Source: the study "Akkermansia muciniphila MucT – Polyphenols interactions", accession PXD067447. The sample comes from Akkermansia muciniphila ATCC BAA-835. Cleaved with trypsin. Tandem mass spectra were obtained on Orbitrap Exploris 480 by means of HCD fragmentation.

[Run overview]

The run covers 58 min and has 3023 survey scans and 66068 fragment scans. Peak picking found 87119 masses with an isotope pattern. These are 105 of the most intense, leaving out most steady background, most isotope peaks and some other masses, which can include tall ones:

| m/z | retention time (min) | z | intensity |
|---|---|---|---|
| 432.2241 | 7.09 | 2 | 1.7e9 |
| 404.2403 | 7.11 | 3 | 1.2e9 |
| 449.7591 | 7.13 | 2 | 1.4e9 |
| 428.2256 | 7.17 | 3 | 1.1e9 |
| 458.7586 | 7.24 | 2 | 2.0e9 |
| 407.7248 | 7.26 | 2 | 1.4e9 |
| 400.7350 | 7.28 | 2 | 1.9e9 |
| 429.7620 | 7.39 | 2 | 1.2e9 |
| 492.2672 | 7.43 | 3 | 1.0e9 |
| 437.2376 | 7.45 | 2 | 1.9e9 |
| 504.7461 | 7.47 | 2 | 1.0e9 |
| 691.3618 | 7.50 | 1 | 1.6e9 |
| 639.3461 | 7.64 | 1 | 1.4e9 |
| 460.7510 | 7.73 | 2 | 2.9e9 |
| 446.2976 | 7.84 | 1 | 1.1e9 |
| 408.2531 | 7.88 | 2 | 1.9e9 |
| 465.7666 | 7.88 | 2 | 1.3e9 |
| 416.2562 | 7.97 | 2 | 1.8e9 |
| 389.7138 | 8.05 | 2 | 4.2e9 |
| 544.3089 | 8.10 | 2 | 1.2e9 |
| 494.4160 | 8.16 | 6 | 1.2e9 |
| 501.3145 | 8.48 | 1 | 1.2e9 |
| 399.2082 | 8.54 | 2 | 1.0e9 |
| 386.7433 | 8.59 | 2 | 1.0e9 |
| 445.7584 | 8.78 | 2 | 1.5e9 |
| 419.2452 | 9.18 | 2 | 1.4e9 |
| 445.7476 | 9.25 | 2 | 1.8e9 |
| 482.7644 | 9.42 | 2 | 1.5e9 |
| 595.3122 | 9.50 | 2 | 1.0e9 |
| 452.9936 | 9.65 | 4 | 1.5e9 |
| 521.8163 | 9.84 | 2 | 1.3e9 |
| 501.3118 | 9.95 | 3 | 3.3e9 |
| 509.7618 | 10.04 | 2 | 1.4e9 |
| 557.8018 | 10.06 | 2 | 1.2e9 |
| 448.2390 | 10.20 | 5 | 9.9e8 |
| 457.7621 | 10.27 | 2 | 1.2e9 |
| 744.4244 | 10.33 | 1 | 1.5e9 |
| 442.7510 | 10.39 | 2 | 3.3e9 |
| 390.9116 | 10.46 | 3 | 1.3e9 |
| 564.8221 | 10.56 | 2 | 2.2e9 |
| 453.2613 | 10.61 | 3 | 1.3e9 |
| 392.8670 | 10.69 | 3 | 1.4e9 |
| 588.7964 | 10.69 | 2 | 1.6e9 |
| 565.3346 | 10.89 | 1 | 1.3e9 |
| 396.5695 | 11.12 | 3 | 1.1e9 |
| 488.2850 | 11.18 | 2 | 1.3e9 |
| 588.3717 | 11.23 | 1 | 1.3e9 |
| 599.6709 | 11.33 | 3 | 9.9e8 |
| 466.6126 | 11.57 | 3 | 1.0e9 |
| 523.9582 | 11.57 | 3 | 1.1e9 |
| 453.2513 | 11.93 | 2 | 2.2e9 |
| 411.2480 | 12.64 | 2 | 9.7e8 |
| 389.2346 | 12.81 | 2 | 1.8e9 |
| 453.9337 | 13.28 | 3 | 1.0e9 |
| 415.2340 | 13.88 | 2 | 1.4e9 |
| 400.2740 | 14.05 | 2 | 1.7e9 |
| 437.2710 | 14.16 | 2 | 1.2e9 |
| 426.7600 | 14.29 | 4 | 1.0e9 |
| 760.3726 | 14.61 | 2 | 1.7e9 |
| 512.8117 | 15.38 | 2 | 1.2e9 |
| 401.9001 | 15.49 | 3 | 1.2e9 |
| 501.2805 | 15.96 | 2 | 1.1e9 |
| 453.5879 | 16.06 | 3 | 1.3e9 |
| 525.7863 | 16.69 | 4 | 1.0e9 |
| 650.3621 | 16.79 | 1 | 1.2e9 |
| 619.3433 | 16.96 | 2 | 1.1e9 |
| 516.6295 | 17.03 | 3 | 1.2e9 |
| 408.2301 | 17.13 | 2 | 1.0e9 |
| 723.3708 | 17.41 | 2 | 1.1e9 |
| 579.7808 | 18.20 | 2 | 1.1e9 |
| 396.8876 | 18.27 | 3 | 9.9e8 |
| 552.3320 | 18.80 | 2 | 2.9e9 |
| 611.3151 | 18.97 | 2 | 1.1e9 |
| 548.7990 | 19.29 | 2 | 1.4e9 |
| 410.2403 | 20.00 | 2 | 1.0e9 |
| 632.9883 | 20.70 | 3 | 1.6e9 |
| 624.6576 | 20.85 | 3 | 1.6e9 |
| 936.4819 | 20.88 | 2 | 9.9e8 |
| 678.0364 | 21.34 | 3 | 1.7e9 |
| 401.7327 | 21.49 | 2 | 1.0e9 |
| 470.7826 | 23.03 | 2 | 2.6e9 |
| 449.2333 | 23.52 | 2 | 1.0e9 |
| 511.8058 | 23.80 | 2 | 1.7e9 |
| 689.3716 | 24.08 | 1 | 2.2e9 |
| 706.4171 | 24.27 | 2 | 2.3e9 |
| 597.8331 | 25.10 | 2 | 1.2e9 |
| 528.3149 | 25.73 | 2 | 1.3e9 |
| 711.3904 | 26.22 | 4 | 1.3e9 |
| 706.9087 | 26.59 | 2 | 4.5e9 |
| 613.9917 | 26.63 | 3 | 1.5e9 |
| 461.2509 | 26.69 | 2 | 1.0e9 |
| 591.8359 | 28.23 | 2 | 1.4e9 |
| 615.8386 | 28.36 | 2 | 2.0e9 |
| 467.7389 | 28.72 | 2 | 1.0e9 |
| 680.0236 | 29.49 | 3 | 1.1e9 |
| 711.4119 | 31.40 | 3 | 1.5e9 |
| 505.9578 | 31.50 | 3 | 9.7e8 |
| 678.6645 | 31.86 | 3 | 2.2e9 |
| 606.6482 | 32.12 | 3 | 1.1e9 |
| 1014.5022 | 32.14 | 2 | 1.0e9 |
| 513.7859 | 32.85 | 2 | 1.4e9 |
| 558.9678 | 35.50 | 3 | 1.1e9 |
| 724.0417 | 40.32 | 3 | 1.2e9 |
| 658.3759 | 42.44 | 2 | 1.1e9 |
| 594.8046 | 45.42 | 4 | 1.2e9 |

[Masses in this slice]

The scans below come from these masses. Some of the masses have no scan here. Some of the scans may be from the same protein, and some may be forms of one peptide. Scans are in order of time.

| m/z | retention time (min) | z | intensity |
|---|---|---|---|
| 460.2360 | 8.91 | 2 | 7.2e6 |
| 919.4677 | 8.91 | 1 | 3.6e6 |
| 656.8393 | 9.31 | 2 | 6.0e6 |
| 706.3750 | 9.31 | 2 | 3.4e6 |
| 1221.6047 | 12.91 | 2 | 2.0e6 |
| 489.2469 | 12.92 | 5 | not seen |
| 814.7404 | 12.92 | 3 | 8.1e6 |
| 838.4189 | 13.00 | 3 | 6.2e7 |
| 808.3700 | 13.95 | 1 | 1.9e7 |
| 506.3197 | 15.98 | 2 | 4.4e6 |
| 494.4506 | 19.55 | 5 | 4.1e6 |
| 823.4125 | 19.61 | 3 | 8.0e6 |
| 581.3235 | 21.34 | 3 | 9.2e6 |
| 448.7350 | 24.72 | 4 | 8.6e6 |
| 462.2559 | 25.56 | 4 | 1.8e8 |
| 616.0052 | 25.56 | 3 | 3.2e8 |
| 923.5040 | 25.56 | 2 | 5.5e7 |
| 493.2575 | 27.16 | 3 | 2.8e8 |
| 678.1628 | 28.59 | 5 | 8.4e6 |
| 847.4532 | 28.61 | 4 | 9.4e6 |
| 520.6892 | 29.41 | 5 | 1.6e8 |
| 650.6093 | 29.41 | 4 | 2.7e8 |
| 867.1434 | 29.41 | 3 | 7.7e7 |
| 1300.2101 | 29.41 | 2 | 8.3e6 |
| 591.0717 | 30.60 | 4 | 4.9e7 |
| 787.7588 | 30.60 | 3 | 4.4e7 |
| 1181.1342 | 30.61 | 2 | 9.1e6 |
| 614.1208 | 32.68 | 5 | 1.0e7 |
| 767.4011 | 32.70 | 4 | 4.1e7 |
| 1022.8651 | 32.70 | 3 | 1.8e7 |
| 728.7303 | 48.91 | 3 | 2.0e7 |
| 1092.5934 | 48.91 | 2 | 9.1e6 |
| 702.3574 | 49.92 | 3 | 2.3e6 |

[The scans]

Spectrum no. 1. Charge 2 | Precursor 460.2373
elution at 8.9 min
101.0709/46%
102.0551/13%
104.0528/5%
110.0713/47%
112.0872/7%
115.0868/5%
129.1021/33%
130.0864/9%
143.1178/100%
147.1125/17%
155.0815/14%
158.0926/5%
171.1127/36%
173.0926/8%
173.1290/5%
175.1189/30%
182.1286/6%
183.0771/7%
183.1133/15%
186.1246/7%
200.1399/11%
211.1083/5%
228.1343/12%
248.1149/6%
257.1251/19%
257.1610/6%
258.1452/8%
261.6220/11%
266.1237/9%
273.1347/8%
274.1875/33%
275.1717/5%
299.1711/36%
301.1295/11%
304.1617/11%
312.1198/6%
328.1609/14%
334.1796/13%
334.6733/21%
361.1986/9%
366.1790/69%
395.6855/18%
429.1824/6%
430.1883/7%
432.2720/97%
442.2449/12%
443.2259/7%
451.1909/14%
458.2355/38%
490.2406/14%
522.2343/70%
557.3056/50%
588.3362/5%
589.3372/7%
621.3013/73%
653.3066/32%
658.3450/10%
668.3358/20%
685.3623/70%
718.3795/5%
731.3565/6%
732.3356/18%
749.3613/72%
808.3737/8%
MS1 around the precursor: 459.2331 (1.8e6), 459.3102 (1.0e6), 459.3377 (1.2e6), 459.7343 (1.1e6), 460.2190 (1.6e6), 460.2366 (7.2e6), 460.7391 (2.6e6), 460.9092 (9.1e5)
Putative IDs:
- AVQVAM[Oxidation]ER (0.99)
What each peak is: 143.12 a2, 621.30 y5, 749.36 y6, 522.23 y4, 685.36 y6-CH4SO, 366.18 y6-H2O 2+, 557.31 y5-CH4SO, 101.07 immonium Q, 458.24 y4-CH4SO, 171.11 b2, 299.17 b3, 175.12 y1, 732.34 y6-NH3, 102.06 immonium E, 261.62 y4 2+, 304.16 y2, 112.09 immonium R-NH3, 731.36 y6-H2O, 158.09 y1-NH3, 104.05 immonium M

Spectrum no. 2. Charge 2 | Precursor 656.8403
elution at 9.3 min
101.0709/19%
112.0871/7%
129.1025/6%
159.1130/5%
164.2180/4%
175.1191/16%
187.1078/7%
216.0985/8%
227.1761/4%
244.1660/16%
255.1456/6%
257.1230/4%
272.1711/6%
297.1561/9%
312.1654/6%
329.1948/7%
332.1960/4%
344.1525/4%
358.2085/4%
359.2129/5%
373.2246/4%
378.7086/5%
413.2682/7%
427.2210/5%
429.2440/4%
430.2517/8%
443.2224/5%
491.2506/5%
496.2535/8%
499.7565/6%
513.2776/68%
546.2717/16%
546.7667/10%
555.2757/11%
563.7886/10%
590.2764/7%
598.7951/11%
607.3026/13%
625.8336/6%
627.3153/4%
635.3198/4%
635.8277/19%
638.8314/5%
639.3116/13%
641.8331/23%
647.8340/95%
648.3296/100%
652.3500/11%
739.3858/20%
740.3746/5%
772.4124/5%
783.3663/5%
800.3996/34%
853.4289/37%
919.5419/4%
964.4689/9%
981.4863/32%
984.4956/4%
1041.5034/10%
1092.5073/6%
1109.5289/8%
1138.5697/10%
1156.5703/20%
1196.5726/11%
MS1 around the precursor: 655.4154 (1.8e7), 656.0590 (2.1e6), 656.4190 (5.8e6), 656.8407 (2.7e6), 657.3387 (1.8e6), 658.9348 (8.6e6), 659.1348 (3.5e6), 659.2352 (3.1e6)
Putative IDs:
- VSQQNSRPSGPR (0.99)
What each peak is: 648.33 parent-NH3 2+, 647.83 parent-H2O 2+, 513.28 y5, 853.43 y8-NH3, 800.40 b7, 981.49 y9-NH3, 739.39 y7-NH3, 101.07 immonium Q, 175.12 y1, 607.30 y11 2+, 1196.57 y11-NH3, 598.80 y11-NH3 2+, 652.35 y6-NH3, 555.28 y10-NH3 2+, 1041.50 b10, 563.79 y10 2+, 1138.57 b11, 297.16 b3-H2O, 216.10 int(SQ), 496.25 y5-NH3, 1109.53 y10-NH3, 112.09 immonium R-NH3, 329.19 y3, 187.11 b2, 499.76 y9 2+, 312.17 y3-NH3, 255.15 y2-NH3, 272.17 y2, 159.11 a2, 443.22 b4, 378.71 y7 2+, 783.37 b7-NH3, 491.25 y9-NH3 2+, 427.22 y8-NH3 2+, 984.50 b9, 257.12 int(QQ)

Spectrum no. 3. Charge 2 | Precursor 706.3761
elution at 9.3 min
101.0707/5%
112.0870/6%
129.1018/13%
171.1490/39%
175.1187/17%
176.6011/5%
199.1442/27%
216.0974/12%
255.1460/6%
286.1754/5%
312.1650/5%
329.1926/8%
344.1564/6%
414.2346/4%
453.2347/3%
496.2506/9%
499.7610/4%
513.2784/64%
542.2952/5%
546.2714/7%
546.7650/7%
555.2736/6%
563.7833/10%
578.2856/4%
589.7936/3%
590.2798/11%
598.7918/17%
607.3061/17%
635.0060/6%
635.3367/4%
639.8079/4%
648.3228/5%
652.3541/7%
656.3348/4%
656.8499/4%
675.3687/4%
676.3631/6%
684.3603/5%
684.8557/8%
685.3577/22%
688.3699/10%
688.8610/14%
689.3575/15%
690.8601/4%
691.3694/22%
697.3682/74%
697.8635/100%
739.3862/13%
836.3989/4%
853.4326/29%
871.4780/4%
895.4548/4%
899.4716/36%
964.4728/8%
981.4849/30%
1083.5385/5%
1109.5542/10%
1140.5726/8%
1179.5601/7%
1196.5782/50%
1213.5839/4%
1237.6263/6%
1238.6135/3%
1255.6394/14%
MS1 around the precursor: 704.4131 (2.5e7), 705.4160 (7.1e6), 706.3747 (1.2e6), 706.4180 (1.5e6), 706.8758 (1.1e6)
Relative to scan 2, the neutral mass is about 99.07 Da heavier. The two peak together, so the shorter may have broken off the longer in the ion source. Shared peaks include scan 2's y1, y3, y5, y9 2+, y10 2+ and y11 2+. Shifted by that mass: scan 2's b2 to 286.18 (b3 here), b4 to 542.30 (b5 here), b7 to 899.47 (b8 here), b10 to 1140.57 (b11 here), b11 to 1237.63 (b12 here).
Putative IDs:
- VVSQQNSRPSGPR (0.99)
What each peak is: 697.86 parent-NH3 2+, 697.37 parent-H2O 2+, 513.28 y5, 1196.58 y11-NH3, 171.15 a2, 899.47 b8, 981.48 y9-NH3, 853.43 y8-NH3, 199.14 b2, 598.79 y11-NH3 2+, 607.31 y11 2+, 175.12 y1, 739.39 y7-NH3, 216.10 int(SQ), 563.78 y10 2+, 1109.55 y10-NH3, 496.25 y5-NH3, 329.19 y3, 1140.57 b11, 652.35 y6-NH3, 255.15 y2-NH3, 555.27 y10-NH3 2+, 1237.63 b12, 344.16 int(SQQ), 112.09 immonium R-NH3, 542.30 b5, 1083.54 b10, 286.18 b3, 312.17 y3-NH3, 648.32 y12-NH3 2+, 101.07 immonium Q, 871.48 a8, 414.23 b4, 499.76 y9 2+, 656.33 b6, 1213.58 y11

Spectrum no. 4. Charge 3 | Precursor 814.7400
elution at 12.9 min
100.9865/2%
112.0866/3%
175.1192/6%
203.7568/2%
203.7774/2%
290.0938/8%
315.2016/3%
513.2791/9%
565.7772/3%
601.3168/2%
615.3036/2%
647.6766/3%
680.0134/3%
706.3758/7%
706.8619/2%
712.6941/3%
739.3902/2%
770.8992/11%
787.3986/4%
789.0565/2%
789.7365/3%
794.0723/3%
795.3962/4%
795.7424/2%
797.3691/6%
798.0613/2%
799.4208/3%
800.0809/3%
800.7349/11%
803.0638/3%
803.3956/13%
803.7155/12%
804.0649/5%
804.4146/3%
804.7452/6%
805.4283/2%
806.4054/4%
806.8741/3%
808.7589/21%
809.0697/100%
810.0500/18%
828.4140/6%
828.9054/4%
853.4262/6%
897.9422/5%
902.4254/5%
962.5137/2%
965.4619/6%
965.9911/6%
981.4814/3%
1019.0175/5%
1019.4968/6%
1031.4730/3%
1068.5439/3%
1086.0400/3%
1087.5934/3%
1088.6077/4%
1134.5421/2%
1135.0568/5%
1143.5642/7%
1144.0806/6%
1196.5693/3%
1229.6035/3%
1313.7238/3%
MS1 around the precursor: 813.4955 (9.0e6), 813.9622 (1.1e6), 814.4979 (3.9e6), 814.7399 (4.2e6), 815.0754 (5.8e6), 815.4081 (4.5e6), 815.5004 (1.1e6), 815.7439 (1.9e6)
Compared with scan 3, the neutral mass is about 1030.46 Da heavier. Recurring here: that scan's y1 and y5. Moved by the same mass: that scan's b2 to 1229.60 (b10 here).
Putative IDs:
- CWVNKRDEVVSQQNSRPSGPR (0.90)
What each peak is: 809.07 parent-NH3 3+, 770.90 y14 2+, 513.28 y5, 290.09 b2, 706.38 y13 2+, 965.46 b16 2+, 828.41 y15 2+, 175.12 y1, 853.43 y8-NH3, 902.43 b7, 897.94 y16-NH3 2+, 1019.02 y18-NH3 2+, 787.40 b6, 1086.04 b19 2+, 981.48 y9-NH3, 1031.47 b8, 1068.54 y19-NH3 2+, 112.09 immonium R-NH3, 1196.57 y11-NH3, 1229.60 b10, 565.78 b9 2+, 615.30 b10 2+, 739.39 y7-NH3, 1134.54 b20 2+

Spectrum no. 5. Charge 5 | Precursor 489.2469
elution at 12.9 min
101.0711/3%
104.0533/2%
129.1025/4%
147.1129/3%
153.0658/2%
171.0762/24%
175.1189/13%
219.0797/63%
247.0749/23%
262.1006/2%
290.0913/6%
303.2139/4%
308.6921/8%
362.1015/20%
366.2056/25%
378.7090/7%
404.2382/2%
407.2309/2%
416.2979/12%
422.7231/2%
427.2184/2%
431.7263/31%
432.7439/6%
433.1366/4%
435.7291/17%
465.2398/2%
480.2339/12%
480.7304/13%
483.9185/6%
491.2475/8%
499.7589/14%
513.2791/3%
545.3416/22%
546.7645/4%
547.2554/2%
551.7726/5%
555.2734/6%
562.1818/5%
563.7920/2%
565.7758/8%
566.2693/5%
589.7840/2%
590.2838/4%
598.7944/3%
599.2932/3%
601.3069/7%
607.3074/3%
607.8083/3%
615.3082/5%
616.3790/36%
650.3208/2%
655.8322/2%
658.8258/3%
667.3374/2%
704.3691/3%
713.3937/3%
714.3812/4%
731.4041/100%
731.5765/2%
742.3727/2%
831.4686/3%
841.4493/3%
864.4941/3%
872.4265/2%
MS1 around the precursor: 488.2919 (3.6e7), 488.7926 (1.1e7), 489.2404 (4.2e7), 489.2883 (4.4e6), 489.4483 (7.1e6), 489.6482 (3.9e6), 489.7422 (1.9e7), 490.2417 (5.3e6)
The same neutral mass as scan 4, in a different charge state and at about the same time. Recurring here: scan 4's b2, b9 2+, b10 2+, y1 and y5.
Putative IDs:
- CWVNKRDEVVSQQNSRPSGPR (0.90)
What each peak is: 435.73 y8 2+, 499.76 y9 2+, 175.12 y1, 565.78 b9 2+, 491.25 y9-NH3 2+, 378.71 y7 2+, 555.27 y10-NH3 2+, 290.09 b2, 615.31 b10 2+, 513.28 y5, 599.29 y11-NH3 2+ 13C, 101.07 immonium Q, 598.79 y11-NH3 2+, 607.81 y11 2+ 13C, 607.31 y11 2+, 658.83 b11 2+, 262.10 a2, 563.79 y10 2+, 427.22 y8-NH3 2+, 650.32 b11-NH3 2+

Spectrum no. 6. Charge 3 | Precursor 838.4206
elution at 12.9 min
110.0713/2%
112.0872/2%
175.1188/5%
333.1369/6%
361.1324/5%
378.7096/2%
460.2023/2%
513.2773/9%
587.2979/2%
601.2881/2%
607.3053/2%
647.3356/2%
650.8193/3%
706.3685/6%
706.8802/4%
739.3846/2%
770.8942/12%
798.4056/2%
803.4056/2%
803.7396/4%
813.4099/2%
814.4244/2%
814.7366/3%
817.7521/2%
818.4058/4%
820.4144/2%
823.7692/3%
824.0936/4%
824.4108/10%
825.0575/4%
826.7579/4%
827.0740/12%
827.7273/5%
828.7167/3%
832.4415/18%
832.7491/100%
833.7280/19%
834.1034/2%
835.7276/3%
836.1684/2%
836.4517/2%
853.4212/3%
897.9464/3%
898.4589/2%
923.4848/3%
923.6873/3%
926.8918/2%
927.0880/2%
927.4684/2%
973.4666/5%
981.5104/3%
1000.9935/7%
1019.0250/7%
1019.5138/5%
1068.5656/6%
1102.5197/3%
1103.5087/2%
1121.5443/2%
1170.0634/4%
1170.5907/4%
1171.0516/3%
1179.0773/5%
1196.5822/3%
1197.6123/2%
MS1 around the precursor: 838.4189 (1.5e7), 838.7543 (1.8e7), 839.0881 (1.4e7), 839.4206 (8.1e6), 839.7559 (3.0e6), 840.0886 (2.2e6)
Against scan 4, the neutral mass is about 71.04 Da heavier. Recurring here: that scan's y1, y5, y13 2+ and y14 2+. Shifted by that mass, divided by the ion's charge: scan 4's b2 to 361.13, b7 to 973.47, b8 to 1102.52, b9 2+ to 601.29, b10 2+ to 650.82.
Putative IDs:
- C[Propionamide]WVNKRDEVVSQQNSRPSGPR (0.70)
What each peak is: 832.75 parent-NH3 3+, 770.89 y14 2+, 513.28 y5, 1000.99 b16 2+, 1019.03 y18-NH3 2+, 706.37 y13 2+, 333.14 a2, 361.13 b2, 973.47 b7, 175.12 y1, 1170.06 b20 2+, 853.42 y8-NH3, 650.82 b10 2+, 897.95 y16-NH3 2+, 1196.58 y11-NH3, 1102.52 b8, 601.29 b9 2+, 739.38 y7-NH3, 378.71 y7 2+, 460.20 b3, 1121.54 b19 2+, 112.09 immonium R-NH3, 607.31 y11 2+

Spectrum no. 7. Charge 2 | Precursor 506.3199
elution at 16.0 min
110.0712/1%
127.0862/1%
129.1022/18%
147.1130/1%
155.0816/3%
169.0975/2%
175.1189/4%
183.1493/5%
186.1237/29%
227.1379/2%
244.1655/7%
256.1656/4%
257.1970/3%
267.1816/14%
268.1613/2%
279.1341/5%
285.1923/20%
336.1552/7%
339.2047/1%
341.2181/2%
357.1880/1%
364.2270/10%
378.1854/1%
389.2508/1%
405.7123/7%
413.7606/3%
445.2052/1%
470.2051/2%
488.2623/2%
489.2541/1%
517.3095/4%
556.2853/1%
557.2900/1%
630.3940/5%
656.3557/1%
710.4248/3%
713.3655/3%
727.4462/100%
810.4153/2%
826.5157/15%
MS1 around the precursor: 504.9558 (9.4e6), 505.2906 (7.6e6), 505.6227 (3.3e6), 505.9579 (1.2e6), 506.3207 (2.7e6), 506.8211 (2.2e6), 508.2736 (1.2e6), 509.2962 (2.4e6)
Putative IDs:
- GKVPLQTLR (0.99)
What each peak is: 727.45 y6, 186.12 b2, 285.19 b3, 826.52 y7, 267.18 b3-H2O, 364.23 y6 2+, 630.39 y5, 517.31 y4, 175.12 y1, 413.76 y7 2+, 257.20 a3, 710.42 y6-NH3, 169.10 b2-NH3, 339.20 int(PLQ), 389.25 y3

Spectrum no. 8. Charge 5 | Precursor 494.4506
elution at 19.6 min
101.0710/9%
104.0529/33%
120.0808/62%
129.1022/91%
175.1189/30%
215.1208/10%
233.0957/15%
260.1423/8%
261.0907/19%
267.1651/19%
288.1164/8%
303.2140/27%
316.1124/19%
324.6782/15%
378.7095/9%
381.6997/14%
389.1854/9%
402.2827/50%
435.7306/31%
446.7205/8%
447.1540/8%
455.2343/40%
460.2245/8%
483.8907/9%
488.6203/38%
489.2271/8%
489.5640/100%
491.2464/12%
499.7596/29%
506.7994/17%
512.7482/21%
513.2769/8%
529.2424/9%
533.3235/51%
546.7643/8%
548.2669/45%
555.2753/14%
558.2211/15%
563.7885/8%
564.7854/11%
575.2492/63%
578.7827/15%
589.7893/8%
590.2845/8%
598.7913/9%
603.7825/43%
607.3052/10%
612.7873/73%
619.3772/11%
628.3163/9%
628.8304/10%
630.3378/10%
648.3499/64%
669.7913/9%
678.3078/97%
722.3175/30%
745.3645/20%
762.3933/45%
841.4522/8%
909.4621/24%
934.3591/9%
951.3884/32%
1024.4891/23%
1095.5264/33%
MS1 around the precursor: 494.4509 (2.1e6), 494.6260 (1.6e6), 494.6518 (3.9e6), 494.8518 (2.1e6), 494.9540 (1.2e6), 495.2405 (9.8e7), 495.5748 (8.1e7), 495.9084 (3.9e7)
Compared with scan 4, this peptide measures about 26.02 Da heavier. Recurring here: scan 4's y1 and y5. Moved by the same mass, divided by the ion's charge: that scan's b2 to 316.11, b9 2+ to 578.78, b10 2+ to 628.32.
Putative IDs:
- [Delta:H(2)C(2)]-CWVNKRDEVVSQQNSRPSGPR (0.80)
What each peak is: 435.73 y8 2+, 175.12 y1, 499.76 y9 2+, 316.11 b2, 578.78 b9 2+, 555.28 y10-NH3 2+, 491.25 y9-NH3 2+, 607.31 y11 2+, 598.79 y11-NH3 2+, 101.07 immonium Q, 628.32 b10 2+, 378.71 y7 2+, 529.24 b8 2+, 513.28 y5, 288.12 a2, 563.79 y10 2+

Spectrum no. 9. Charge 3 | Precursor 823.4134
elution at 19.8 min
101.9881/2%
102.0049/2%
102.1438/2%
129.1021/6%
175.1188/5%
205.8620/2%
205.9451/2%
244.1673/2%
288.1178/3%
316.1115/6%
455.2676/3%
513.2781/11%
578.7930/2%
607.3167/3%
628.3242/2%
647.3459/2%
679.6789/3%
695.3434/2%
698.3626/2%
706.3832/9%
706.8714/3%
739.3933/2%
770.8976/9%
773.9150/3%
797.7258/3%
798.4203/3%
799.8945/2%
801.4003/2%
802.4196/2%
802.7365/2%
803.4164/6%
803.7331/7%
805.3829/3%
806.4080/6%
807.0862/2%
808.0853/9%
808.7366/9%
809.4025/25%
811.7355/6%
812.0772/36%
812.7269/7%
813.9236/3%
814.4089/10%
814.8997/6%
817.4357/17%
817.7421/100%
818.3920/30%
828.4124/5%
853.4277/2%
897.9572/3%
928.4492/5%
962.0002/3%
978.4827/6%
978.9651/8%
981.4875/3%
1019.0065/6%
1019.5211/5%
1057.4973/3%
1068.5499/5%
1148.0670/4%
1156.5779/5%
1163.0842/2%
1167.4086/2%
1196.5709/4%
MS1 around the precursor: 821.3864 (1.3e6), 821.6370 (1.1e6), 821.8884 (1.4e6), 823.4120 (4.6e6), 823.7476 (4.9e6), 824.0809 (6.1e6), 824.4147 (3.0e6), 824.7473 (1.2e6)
Putative IDs:
- [Delta:H(2)C(2)]-CWVNKRDEVVSQQNSRPSGPR (0.40)
What each peak is: 817.74 parent-NH3 3+, 513.28 y5, 770.90 y14 2+, 706.38 y13 2+, 978.48 b16 2+, 316.11 b2, 1019.01 y18-NH3 2+, 1156.58 b9, 828.41 y15 2+, 175.12 y1, 1068.55 y19-NH3 2+, 928.45 b7, 1196.57 y11-NH3, 288.12 a2, 981.49 y9-NH3, 1057.50 b8, 897.96 y16-NH3 2+, 962.00 y17-NH3 2+, 607.32 y11 2+, 853.43 y8-NH3, 739.39 y7-NH3, 628.32 b10 2+, 578.79 b9 2+, 799.89 b13 2+

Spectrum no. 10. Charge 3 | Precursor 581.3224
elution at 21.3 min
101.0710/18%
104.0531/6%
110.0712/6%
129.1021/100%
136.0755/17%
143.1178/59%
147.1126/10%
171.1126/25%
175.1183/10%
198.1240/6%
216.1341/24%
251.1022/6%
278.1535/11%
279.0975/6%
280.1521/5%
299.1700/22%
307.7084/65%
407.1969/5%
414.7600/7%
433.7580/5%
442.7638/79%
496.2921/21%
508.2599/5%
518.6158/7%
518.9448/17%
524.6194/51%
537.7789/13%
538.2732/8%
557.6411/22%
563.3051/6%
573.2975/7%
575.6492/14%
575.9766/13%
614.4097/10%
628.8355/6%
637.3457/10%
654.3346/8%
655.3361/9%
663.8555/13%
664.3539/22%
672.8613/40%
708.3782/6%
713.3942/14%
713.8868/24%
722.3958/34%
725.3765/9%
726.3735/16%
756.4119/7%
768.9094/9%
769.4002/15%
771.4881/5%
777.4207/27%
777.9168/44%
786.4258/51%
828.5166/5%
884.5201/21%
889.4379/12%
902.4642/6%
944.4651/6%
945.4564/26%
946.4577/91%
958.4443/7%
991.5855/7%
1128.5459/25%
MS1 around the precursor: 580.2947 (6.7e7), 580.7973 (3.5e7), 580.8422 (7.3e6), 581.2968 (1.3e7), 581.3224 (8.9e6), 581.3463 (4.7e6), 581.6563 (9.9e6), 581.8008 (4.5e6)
Compared with scan 1, the neutral mass is about 822.49 Da heavier. The peaks in common include scan 1's b2, b3 and y1. Shifted by that mass, divided by the ion's charge: scan 1's y4 2+ to 672.86 (y12 2+ here).
Putative IDs:
- AVQVAMERGADGIRIR (0.90)
What each peak is: 307.71 y5 2+, 143.12 a2, 524.62 y14 3+, 786.43 y14 2+, 777.92 y14-NH3 2+, 672.86 y12 2+, 722.40 y13 2+, 777.42 y14-H2O 2+, 1128.55 b11, 171.11 b2, 713.89 y13-NH3 2+, 664.35 y12-NH3 2+, 299.17 b3, 557.64 y15 3+, 101.07 immonium Q, 713.39 y13-H2O 2+, 575.65 parent-NH3 3+, 663.86 y12-H2O 2+, 614.41 y5, 637.35 y11 2+, 175.12 y1, 104.05 immonium M, 628.84 y11-NH3 2+, 563.31 y10-NH3 2+

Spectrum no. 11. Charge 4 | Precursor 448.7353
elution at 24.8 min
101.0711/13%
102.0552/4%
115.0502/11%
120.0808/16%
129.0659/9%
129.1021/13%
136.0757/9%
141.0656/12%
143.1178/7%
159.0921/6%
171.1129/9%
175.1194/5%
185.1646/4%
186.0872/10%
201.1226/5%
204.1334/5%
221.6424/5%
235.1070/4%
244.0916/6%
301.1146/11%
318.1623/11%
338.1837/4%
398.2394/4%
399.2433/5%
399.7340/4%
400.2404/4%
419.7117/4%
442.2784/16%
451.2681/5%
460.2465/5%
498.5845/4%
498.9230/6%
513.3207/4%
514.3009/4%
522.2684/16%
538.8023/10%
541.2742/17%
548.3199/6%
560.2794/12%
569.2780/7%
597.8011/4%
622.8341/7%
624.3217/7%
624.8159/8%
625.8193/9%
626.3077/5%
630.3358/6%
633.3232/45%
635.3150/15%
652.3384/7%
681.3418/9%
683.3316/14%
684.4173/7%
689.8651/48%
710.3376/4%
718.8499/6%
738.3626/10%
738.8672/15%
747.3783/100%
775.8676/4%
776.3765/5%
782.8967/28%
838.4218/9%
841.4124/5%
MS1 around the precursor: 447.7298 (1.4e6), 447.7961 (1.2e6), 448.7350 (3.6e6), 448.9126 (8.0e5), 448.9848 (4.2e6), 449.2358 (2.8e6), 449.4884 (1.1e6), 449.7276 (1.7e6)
Putative IDs:
- LGGADIARAEWYREGK (0.99)
What each peak is: 747.38 y12 2+, 689.87 y11 2+, 633.32 y10 2+, 782.90 y13 2+, 541.27 y14 3+, 522.27 y13 3+, 635.32 y5-NH3, 738.87 y12-NH3 2+, 129.10 y1-H2O, 101.07 int(GA-CO), 560.28 y15 3+, 318.16 y5-NH3 2+, 301.11 int(GGAD), 115.05 int(GG), 186.09 int(GGA), 171.11 b2, 136.08 immonium Y, 838.42 y6, 129.07 int(GA), 624.82 y10-NH3 2+, 652.34 y5, 143.12 a2, 624.32 y10-H2O 2+, 159.09 immonium W, 498.92 y12 3+ 13C, 244.09 int(GAD), 204.13 y2, 460.25 y11 3+, 498.58 y12 3+, 102.06 immonium E, 419.71 y6 2+, 597.80 y9 2+

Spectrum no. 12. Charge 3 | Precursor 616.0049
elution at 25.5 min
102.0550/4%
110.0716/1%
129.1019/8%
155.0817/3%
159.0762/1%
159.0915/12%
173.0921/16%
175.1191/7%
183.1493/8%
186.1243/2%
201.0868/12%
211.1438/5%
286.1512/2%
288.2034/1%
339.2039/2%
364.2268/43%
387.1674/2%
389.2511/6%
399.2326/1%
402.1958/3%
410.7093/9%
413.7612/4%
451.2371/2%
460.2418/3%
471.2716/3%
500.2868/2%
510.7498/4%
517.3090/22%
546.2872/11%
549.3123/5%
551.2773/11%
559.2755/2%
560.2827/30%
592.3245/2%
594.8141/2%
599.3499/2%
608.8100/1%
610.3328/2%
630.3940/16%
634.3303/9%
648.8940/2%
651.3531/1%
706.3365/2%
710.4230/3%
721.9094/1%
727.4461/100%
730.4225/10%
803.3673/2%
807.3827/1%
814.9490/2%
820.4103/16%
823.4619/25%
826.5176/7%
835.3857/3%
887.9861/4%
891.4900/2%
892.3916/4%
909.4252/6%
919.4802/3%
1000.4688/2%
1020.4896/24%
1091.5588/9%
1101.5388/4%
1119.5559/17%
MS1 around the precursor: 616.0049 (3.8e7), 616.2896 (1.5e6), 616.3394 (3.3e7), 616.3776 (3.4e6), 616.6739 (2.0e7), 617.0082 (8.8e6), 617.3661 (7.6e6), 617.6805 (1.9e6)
Compared with scan 7, this peptide measures about 834.37 Da heavier. The peaks in common include that scan's y1, y3, y4, y5, y6, y6 2+, y7 and y7 2+. Shifted by that mass: scan 7's b2 to 1020.49 (b8 here), b3 to 1119.56 (b9 here).
Putative IDs:
- AEWYREGKVPLQTLR (0.99)
What each peak is: 727.45 y6, 364.23 y6 2+, 560.28 b9 2+, 823.46 y13 2+, 1020.49 b8, 517.31 y4, 1119.56 b9, 630.39 y5, 173.09 a2, 159.09 immonium W, 201.09 b2, 551.28 b9-H2O 2+, 730.42 y12 2+, 1091.56 a9, 183.15 int(PL-CO), 175.12 y1, 826.52 y7, 389.25 y3, 549.31 y13 3+, 211.14 int(PL), 1101.54 b9-H2O, 413.76 y7 2+, 887.99 y14 2+, 892.39 b7, 510.75 b8 2+, 102.06 immonium E, 471.27 int(REGK), 710.42 y6-NH3, 648.89 y11 2+, 286.15 int(RE), 387.17 b3, 500.29 y4-NH3, 814.95 y13-NH3 2+, 610.33 parent-NH3 3+, 592.32 y14 3+, 339.20 int(PLQ), 706.34 b5, 186.12 y3-H2O 2+, 608.81 b10 2+, 288.20 y2, 721.91 y12-NH3 2+

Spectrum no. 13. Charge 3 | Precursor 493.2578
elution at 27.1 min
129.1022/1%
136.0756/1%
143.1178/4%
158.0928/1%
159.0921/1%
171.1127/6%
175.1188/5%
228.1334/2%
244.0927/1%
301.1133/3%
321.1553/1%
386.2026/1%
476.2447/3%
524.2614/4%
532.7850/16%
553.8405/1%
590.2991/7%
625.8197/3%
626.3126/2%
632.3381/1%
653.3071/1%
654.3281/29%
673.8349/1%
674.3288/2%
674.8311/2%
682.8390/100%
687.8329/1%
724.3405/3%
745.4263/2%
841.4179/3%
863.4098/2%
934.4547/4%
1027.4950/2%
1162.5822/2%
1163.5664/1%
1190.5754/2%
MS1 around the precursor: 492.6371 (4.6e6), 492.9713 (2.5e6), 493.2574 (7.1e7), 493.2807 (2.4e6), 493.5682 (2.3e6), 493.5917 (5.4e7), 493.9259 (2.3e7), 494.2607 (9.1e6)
Compared with scan 11, this peptide measures about 314.16 Da lighter. The peaks in common include that scan's b2. Shifted by that mass, divided by the ion's charge: that scan's y6 to 524.26 (y3 here), y10 2+ to 476.24 (y7 2+ here), y11 2+ to 532.79 (y8 2+ here), y12 2+ to 590.30 (y9 2+ here), y13 2+ to 625.82 (y10 2+ here).
Putative IDs:
- LGGADIARAEWYR (0.99)
What each peak is: 682.84 y12 2+, 654.33 y11 2+, 532.79 y8 2+, 590.30 y9 2+, 171.11 b2, 175.12 y1, 934.45 y7-NH3, 524.26 y3, 143.12 a2, 625.82 y10 2+, 476.24 y7 2+, 724.34 y5, 301.11 int(GGAD), 228.13 b3, 863.41 y6-NH3, 674.83 y12-NH3 2+ 13C, 674.33 y12-NH3 2+, 136.08 immonium Y, 321.16 y2-NH3, 244.09 int(GAD), 159.09 immonium W, 673.83 y12-H2O 2+, 653.31 y4, 158.09 y1-NH3

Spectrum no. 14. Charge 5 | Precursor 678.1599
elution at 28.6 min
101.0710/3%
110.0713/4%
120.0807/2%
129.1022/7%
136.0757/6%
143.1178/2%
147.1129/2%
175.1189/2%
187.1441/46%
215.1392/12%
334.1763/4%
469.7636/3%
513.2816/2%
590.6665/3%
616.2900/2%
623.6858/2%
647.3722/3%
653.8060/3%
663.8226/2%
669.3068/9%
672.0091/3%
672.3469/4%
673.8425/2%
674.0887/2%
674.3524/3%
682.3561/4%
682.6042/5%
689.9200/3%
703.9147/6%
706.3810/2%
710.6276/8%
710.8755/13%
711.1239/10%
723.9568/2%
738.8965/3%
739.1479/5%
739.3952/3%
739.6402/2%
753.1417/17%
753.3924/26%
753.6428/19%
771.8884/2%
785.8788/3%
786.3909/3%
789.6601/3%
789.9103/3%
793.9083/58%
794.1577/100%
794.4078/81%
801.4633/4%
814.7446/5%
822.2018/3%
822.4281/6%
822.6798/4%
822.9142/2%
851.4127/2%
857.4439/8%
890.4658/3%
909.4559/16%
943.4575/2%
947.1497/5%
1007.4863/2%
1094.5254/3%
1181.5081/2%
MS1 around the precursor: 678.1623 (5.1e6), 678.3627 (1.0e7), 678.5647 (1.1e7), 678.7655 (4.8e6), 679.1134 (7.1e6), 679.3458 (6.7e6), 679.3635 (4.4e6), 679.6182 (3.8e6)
Compared with scan 4, this peptide measures about 944.56 Da heavier. Shared peaks include scan 4's y1, y5 and y13 2+.
Putative IDs:
- TLYGIIGVKCWVNKRDEVVSQQNSRPSGPR (0.90)
What each peak is: 187.14 a2, 909.46 y24 3+, 215.14 b2, 857.44 y22 3+, 136.08 immonium Y, 814.74 y21 3+, 947.15 y25 3+, 101.07 immonium Q, 739.40 y7-NH3, 890.47 y23 3+, 175.12 y1, 706.38 y13 2+, 513.28 y5

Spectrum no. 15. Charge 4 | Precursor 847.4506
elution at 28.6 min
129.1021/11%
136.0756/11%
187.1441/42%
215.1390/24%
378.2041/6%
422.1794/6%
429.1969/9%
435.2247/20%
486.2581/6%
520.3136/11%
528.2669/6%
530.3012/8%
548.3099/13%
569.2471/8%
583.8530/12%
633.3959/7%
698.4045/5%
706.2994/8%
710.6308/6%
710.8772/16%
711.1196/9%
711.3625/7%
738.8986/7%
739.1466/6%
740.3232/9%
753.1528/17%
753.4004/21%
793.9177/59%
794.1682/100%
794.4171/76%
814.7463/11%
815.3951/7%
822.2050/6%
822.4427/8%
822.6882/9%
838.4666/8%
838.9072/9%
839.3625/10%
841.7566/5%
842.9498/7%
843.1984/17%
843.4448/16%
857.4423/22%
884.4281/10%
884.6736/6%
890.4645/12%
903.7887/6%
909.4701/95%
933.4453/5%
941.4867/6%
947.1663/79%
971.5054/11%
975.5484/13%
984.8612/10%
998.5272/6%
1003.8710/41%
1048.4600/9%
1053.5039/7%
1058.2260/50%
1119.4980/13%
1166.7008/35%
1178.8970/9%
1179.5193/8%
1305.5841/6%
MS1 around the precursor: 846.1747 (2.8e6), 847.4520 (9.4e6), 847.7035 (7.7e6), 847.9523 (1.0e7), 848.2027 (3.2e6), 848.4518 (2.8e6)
Same neutral mass as scan 14, at another charge and at about the same time. Recurring here: that scan's b2, y21 3+, y22 3+, y23 3+, y24 3+ and y25 3+.
Putative IDs:
- TLYGIIGVKCWVNKRDEVVSQQNSRPSGPR (0.90)
What each peak is: 794.17 y28 4+ 13C, 909.47 y24 3+, 947.17 y25 3+, 794.42 y28 4+ 13C2, 793.92 y28 4+, 1058.23 y28 3+, 187.14 a2, 1003.87 y27 3+, 215.14 b2, 857.44 y22 3+, 753.40 y27 4+ 13C, 435.22 b4, 753.15 y27 4+, 843.20 parent-NH3 4+, 843.44 parent-NH3 4+ 13C, 548.31 b5, 890.46 y23 3+, 136.08 immonium Y, 520.31 a5, 814.75 y21 3+, 984.86 y26 3+, 530.30 b5-H2O, 842.95 parent-H2O 4+, 998.53 y9, 378.20 b3

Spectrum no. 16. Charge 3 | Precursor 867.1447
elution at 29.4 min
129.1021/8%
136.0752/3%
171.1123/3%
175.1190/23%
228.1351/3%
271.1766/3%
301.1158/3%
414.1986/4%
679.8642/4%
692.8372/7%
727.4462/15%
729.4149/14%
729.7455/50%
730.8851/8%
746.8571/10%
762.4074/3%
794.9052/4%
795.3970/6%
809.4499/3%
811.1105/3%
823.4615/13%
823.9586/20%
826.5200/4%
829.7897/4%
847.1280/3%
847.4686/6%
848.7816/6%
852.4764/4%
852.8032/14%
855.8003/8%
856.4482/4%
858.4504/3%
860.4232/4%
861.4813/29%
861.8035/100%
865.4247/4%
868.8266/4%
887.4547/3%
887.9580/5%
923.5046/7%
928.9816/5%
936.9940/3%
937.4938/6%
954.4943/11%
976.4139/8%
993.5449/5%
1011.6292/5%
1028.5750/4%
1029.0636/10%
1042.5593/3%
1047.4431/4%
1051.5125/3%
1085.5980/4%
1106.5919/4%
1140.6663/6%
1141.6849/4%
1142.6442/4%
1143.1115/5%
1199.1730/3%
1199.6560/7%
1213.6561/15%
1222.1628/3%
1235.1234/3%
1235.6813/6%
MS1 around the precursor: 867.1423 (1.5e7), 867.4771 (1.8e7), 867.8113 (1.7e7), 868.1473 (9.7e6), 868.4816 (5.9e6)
Against scan 12, the neutral mass is about 753.42 Da heavier. Shared peaks include scan 12's y1, y6, y7 and y13 2+. Shifted by that mass, divided by the ion's charge: scan 12's b2 to 954.49 (b10 here), b8 2+ to 887.45 (b16 2+ here), b9 2+ to 936.99 (b17 2+ here).
Putative IDs:
- LGGADIARAEWYREGKVPLQTLR (0.90)
What each peak is: 861.48 parent-NH3 3+, 175.12 y1, 823.96 y13 2+ 13C, 727.45 y6, 823.46 y13 2+, 954.49 b10, 923.50 y15 2+, 1140.67 y10, 937.49 b17 2+ 13C, 1011.63 y9, 887.96 b16 2+ 13C, 1028.58 y17-NH3 2+, 826.52 y7, 794.91 b14 2+, 414.20 b5, 936.99 b17 2+, 228.14 b3, 136.08 immonium Y, 171.11 b2, 887.45 b16 2+, 301.12 int(GGAD), 271.18 y2-NH3

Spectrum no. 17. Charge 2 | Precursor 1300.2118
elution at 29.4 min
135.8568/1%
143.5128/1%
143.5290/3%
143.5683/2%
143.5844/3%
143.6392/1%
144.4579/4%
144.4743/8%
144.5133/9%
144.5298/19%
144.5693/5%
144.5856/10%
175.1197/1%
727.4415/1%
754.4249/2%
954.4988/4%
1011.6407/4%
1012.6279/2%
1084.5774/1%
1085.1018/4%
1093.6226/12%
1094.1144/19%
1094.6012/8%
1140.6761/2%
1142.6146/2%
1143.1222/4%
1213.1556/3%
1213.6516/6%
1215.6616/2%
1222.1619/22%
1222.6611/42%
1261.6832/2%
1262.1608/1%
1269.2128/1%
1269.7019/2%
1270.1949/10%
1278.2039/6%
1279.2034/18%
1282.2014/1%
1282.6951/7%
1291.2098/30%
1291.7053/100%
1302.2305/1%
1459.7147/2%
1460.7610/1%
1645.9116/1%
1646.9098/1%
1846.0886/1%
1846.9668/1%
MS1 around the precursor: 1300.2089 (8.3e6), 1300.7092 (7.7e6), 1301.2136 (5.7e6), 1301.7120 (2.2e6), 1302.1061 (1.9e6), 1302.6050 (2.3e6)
Same neutral mass as scan 16, at another charge and at about the same time. The peaks in common include scan 16's b10, y1, y6, y9 and y10.
Putative IDs:
- LGGADIARAEWYREGKVPLQTLR (0.90)
What each peak is: 1291.71 parent-NH3 2+, 1291.21 parent-H2O 2+, 1093.62 y18 2+, 1213.65 b22 2+ 13C, 954.50 b10, 1143.12 y19-NH3 2+ 13C, 1085.10 y18-NH3 2+, 1011.64 y9, 1213.16 b22 2+, 1142.61 y19-NH3 2+, 754.42 b8, 1140.68 y10, 1646.91 y13 13C, 727.44 y6, 175.12 y1, 1645.91 y13

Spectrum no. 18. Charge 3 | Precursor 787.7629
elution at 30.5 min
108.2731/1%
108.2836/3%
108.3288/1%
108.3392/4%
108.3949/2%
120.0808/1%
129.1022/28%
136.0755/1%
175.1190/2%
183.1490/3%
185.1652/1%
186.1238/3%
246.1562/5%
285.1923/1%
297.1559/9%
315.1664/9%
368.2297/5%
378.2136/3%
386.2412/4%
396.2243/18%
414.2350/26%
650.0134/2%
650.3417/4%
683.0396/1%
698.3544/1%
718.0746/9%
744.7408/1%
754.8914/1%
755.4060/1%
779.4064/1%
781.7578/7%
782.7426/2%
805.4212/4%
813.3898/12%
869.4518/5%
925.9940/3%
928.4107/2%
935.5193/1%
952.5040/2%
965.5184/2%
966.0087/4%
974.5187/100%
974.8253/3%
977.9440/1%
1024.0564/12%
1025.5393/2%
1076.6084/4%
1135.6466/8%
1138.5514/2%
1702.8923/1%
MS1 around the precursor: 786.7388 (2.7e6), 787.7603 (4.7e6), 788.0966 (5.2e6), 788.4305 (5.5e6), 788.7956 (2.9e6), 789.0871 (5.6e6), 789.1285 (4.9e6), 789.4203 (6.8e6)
Putative IDs:
- EGKVPLQTLRTPIDYGFAEAR (0.90)
What each peak is: 974.52 y17 2+, 414.24 b4, 396.22 b4-H2O, 813.39 y7, 1024.06 y18 2+, 315.17 b3, 297.16 y5 2+, 781.76 parent-H2O 3+, 246.16 y2, 869.45 y15 2+, 386.24 a4, 805.42 y14 2+, 966.01 y17-NH3 2+, 925.99 y16 2+, 186.12 int(GK), 175.12 y1, 1138.55 y10, 965.52 y17-H2O 2+, 928.41 y8, 136.08 immonium Y, 754.89 y13 2+, 698.35 y12 2+, 683.04 y18 3+, 285.19 int(GKV), 744.74 y20 3+, 120.08 immonium F

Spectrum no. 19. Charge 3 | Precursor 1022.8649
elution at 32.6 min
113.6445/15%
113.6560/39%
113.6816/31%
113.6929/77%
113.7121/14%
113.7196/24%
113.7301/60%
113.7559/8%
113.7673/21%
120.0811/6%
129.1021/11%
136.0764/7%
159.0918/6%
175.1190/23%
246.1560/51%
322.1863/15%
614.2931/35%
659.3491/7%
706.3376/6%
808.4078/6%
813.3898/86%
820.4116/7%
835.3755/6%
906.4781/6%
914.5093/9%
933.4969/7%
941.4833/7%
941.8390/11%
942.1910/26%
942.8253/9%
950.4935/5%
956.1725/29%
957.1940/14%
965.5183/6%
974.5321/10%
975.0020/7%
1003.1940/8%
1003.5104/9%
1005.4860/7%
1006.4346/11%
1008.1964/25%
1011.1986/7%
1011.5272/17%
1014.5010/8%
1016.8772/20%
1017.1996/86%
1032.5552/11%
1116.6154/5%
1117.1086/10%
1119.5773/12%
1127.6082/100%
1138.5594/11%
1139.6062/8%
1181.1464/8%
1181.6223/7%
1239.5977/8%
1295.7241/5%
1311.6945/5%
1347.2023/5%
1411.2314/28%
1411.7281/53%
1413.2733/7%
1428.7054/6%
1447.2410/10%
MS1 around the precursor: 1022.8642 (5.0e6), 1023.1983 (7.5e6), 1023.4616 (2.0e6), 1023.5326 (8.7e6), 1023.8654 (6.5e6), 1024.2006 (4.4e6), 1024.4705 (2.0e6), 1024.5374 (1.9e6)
Compared with scan 18, this peptide measures about 705.31 Da heavier. The peaks in common include that scan's y1, y2, y7, y10 and y17 2+.
Putative IDs:
- AEWYREGKVPLQTLRTPIDYGFAEAR (0.90)
What each peak is: 1127.61 b19 2+, 813.39 y7, 1017.20 parent-NH3 3+, 1411.73 b24 2+ 13C, 246.16 y2, 956.17 y24 3+, 1411.23 b24 2+, 175.12 y1, 1016.88 parent-H2O 3+, 1119.58 b9, 1138.56 y10, 1117.11 y20 2+ 13C, 974.53 y17 2+, 914.51 b15 2+, 1181.15 y21 2+, 1239.60 y11, 136.08 immonium Y, 159.09 immonium W, 706.34 b5, 835.38 b6, 965.52 y17-H2O 2+, 120.08 immonium F, 1116.62 y20 2+, 1311.69 b11-H2O

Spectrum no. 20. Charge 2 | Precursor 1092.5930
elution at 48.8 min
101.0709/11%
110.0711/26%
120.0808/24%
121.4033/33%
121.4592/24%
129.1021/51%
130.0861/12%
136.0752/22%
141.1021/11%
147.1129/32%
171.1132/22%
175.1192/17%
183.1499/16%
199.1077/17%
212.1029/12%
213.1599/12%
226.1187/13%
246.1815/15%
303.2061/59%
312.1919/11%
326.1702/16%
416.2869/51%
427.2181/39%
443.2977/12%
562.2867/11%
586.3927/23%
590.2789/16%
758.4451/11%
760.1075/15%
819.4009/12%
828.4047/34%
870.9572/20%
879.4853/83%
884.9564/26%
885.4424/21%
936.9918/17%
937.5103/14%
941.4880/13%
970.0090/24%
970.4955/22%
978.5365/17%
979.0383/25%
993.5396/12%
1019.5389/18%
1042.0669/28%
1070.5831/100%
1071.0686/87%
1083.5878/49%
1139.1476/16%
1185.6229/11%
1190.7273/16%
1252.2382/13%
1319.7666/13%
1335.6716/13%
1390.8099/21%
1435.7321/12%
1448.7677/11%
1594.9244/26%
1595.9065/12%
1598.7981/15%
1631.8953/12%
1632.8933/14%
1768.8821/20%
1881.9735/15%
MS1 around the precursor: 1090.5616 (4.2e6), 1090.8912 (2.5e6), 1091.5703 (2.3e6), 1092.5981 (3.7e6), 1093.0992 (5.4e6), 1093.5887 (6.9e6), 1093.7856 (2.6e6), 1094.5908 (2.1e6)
Putative IDs:
- TPIDYGFAEARTLYGIIGVK (0.99)
What each peak is: 879.49 y16 2+, 303.21 y3, 416.29 y4, 129.10 y1-H2O, 1083.59 parent-H2O 2+, 427.22 b4, 828.40 b15 2+, 147.11 y1, 1042.07 y19 2+, 884.96 b16 2+, 970.01 b18 2+, 120.08 immonium F, 586.39 y6, 136.08 immonium Y, 171.11 a2, 1390.81 y13, 1768.88 b16, 870.96 y16-NH3 2+, 1019.54 b19 2+, 936.99 y17 2+, 199.11 b2, 590.28 b5, 326.17 int(PID), 1190.73 y11, 246.18 y2, 1598.80 b14, 1881.97 b17, 1319.77 y12, 941.49 b17 2+, 993.54 y18 2+, 819.40 b15-H2O 2+, 1435.73 b13, 130.09 y1-NH3, 312.19 b3, 562.29 a5

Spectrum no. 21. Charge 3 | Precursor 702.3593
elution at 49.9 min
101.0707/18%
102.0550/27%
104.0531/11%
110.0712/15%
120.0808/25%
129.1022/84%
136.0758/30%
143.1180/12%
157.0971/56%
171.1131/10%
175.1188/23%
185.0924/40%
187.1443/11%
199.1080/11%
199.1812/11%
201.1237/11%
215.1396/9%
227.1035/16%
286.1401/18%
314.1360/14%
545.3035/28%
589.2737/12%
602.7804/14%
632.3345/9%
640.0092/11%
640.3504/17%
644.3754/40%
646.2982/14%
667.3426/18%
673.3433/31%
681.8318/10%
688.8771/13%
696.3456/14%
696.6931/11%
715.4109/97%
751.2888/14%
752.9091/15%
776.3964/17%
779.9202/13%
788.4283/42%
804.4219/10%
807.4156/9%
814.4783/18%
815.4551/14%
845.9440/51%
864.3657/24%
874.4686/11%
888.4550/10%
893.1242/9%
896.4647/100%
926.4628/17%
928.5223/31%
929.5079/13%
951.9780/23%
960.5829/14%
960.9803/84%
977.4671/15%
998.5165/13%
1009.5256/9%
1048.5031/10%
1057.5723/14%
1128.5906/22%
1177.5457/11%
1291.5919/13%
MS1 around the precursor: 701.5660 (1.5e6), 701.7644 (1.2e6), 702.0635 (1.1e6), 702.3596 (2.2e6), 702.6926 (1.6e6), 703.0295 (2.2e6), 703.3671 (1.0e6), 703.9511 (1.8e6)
Putative IDs: no confident match

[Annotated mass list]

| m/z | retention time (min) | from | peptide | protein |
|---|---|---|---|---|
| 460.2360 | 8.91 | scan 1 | AVQVAM[Oxidation]ER | rpsC |
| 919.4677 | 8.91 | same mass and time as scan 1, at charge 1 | AVQVAM[Oxidation]ER | rpsC |
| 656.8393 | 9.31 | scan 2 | VSQQNSRPSGPR | rpsC |
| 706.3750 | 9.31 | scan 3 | VVSQQNSRPSGPR | rpsC |
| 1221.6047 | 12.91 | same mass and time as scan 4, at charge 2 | CWVNKRDEVVSQQNSRPSGPR | rpsC |
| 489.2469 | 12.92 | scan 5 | CWVNKRDEVVSQQNSRPSGPR | rpsC |
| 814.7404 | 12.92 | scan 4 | CWVNKRDEVVSQQNSRPSGPR | rpsC |
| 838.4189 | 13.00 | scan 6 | C[Propionamide]WVNKRDEVVSQQNSRPSGPR (uncertain) | rpsC, if the peptide is right |
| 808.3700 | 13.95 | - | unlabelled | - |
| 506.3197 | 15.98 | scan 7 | GKVPLQTLR | rpsC |
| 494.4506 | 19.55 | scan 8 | [Delta:H(2)C(2)]-CWVNKRDEVVSQQNSRPSGPR (uncertain) | rpsC, if the peptide is right |
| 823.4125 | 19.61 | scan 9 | [Delta:H(2)C(2)]-CWVNKRDEVVSQQNSRPSGPR (only a guess) | rpsC, if the peptide is right |
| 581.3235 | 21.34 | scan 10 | AVQVAMERGADGIRIR | rpsC |
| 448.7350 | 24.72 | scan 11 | LGGADIARAEWYREGK | rpsC |
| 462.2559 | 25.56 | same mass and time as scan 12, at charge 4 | AEWYREGKVPLQTLR | rpsC |
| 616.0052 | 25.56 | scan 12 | AEWYREGKVPLQTLR | rpsC |
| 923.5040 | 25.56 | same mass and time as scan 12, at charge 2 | AEWYREGKVPLQTLR | rpsC |
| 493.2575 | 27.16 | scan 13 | LGGADIARAEWYR | rpsC |
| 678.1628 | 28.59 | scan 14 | TLYGIIGVKCWVNKRDEVVSQQNSRPSGPR | rpsC |
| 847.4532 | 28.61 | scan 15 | TLYGIIGVKCWVNKRDEVVSQQNSRPSGPR | rpsC |
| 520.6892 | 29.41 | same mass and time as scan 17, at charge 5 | LGGADIARAEWYREGKVPLQTLR | rpsC |
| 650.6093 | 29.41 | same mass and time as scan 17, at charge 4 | LGGADIARAEWYREGKVPLQTLR | rpsC |
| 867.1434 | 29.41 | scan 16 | LGGADIARAEWYREGKVPLQTLR | rpsC |
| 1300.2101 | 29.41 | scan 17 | LGGADIARAEWYREGKVPLQTLR | rpsC |
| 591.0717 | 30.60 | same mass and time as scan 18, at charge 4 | EGKVPLQTLRTPIDYGFAEAR | rpsC |
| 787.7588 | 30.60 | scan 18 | EGKVPLQTLRTPIDYGFAEAR | rpsC |
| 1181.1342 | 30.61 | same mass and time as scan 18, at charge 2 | EGKVPLQTLRTPIDYGFAEAR | rpsC |
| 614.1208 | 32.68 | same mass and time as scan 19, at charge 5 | AEWYREGKVPLQTLRTPIDYGFAEAR | rpsC |
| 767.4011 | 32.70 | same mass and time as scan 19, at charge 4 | AEWYREGKVPLQTLRTPIDYGFAEAR | rpsC |
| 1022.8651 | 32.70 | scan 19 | AEWYREGKVPLQTLRTPIDYGFAEAR | rpsC |
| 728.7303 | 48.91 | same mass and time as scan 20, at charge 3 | TPIDYGFAEARTLYGIIGVK | rpsC |
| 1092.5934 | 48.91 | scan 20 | TPIDYGFAEARTLYGIIGVK | rpsC |
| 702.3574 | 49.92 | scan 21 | unlabelled | - |

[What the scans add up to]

- Scans 1, 2, 3, 4, 5, 7, 10, 11, 12, 13, 14, 15, 16, 17, 18, 19 and 20: 14 peptides of Small ribosomal subunit protein uS3 (rpsC, B2UMT3). These scans cover residues 139-154 and 159-222 of its 229 residues. Scans 6, 8 and 9 may belong here too.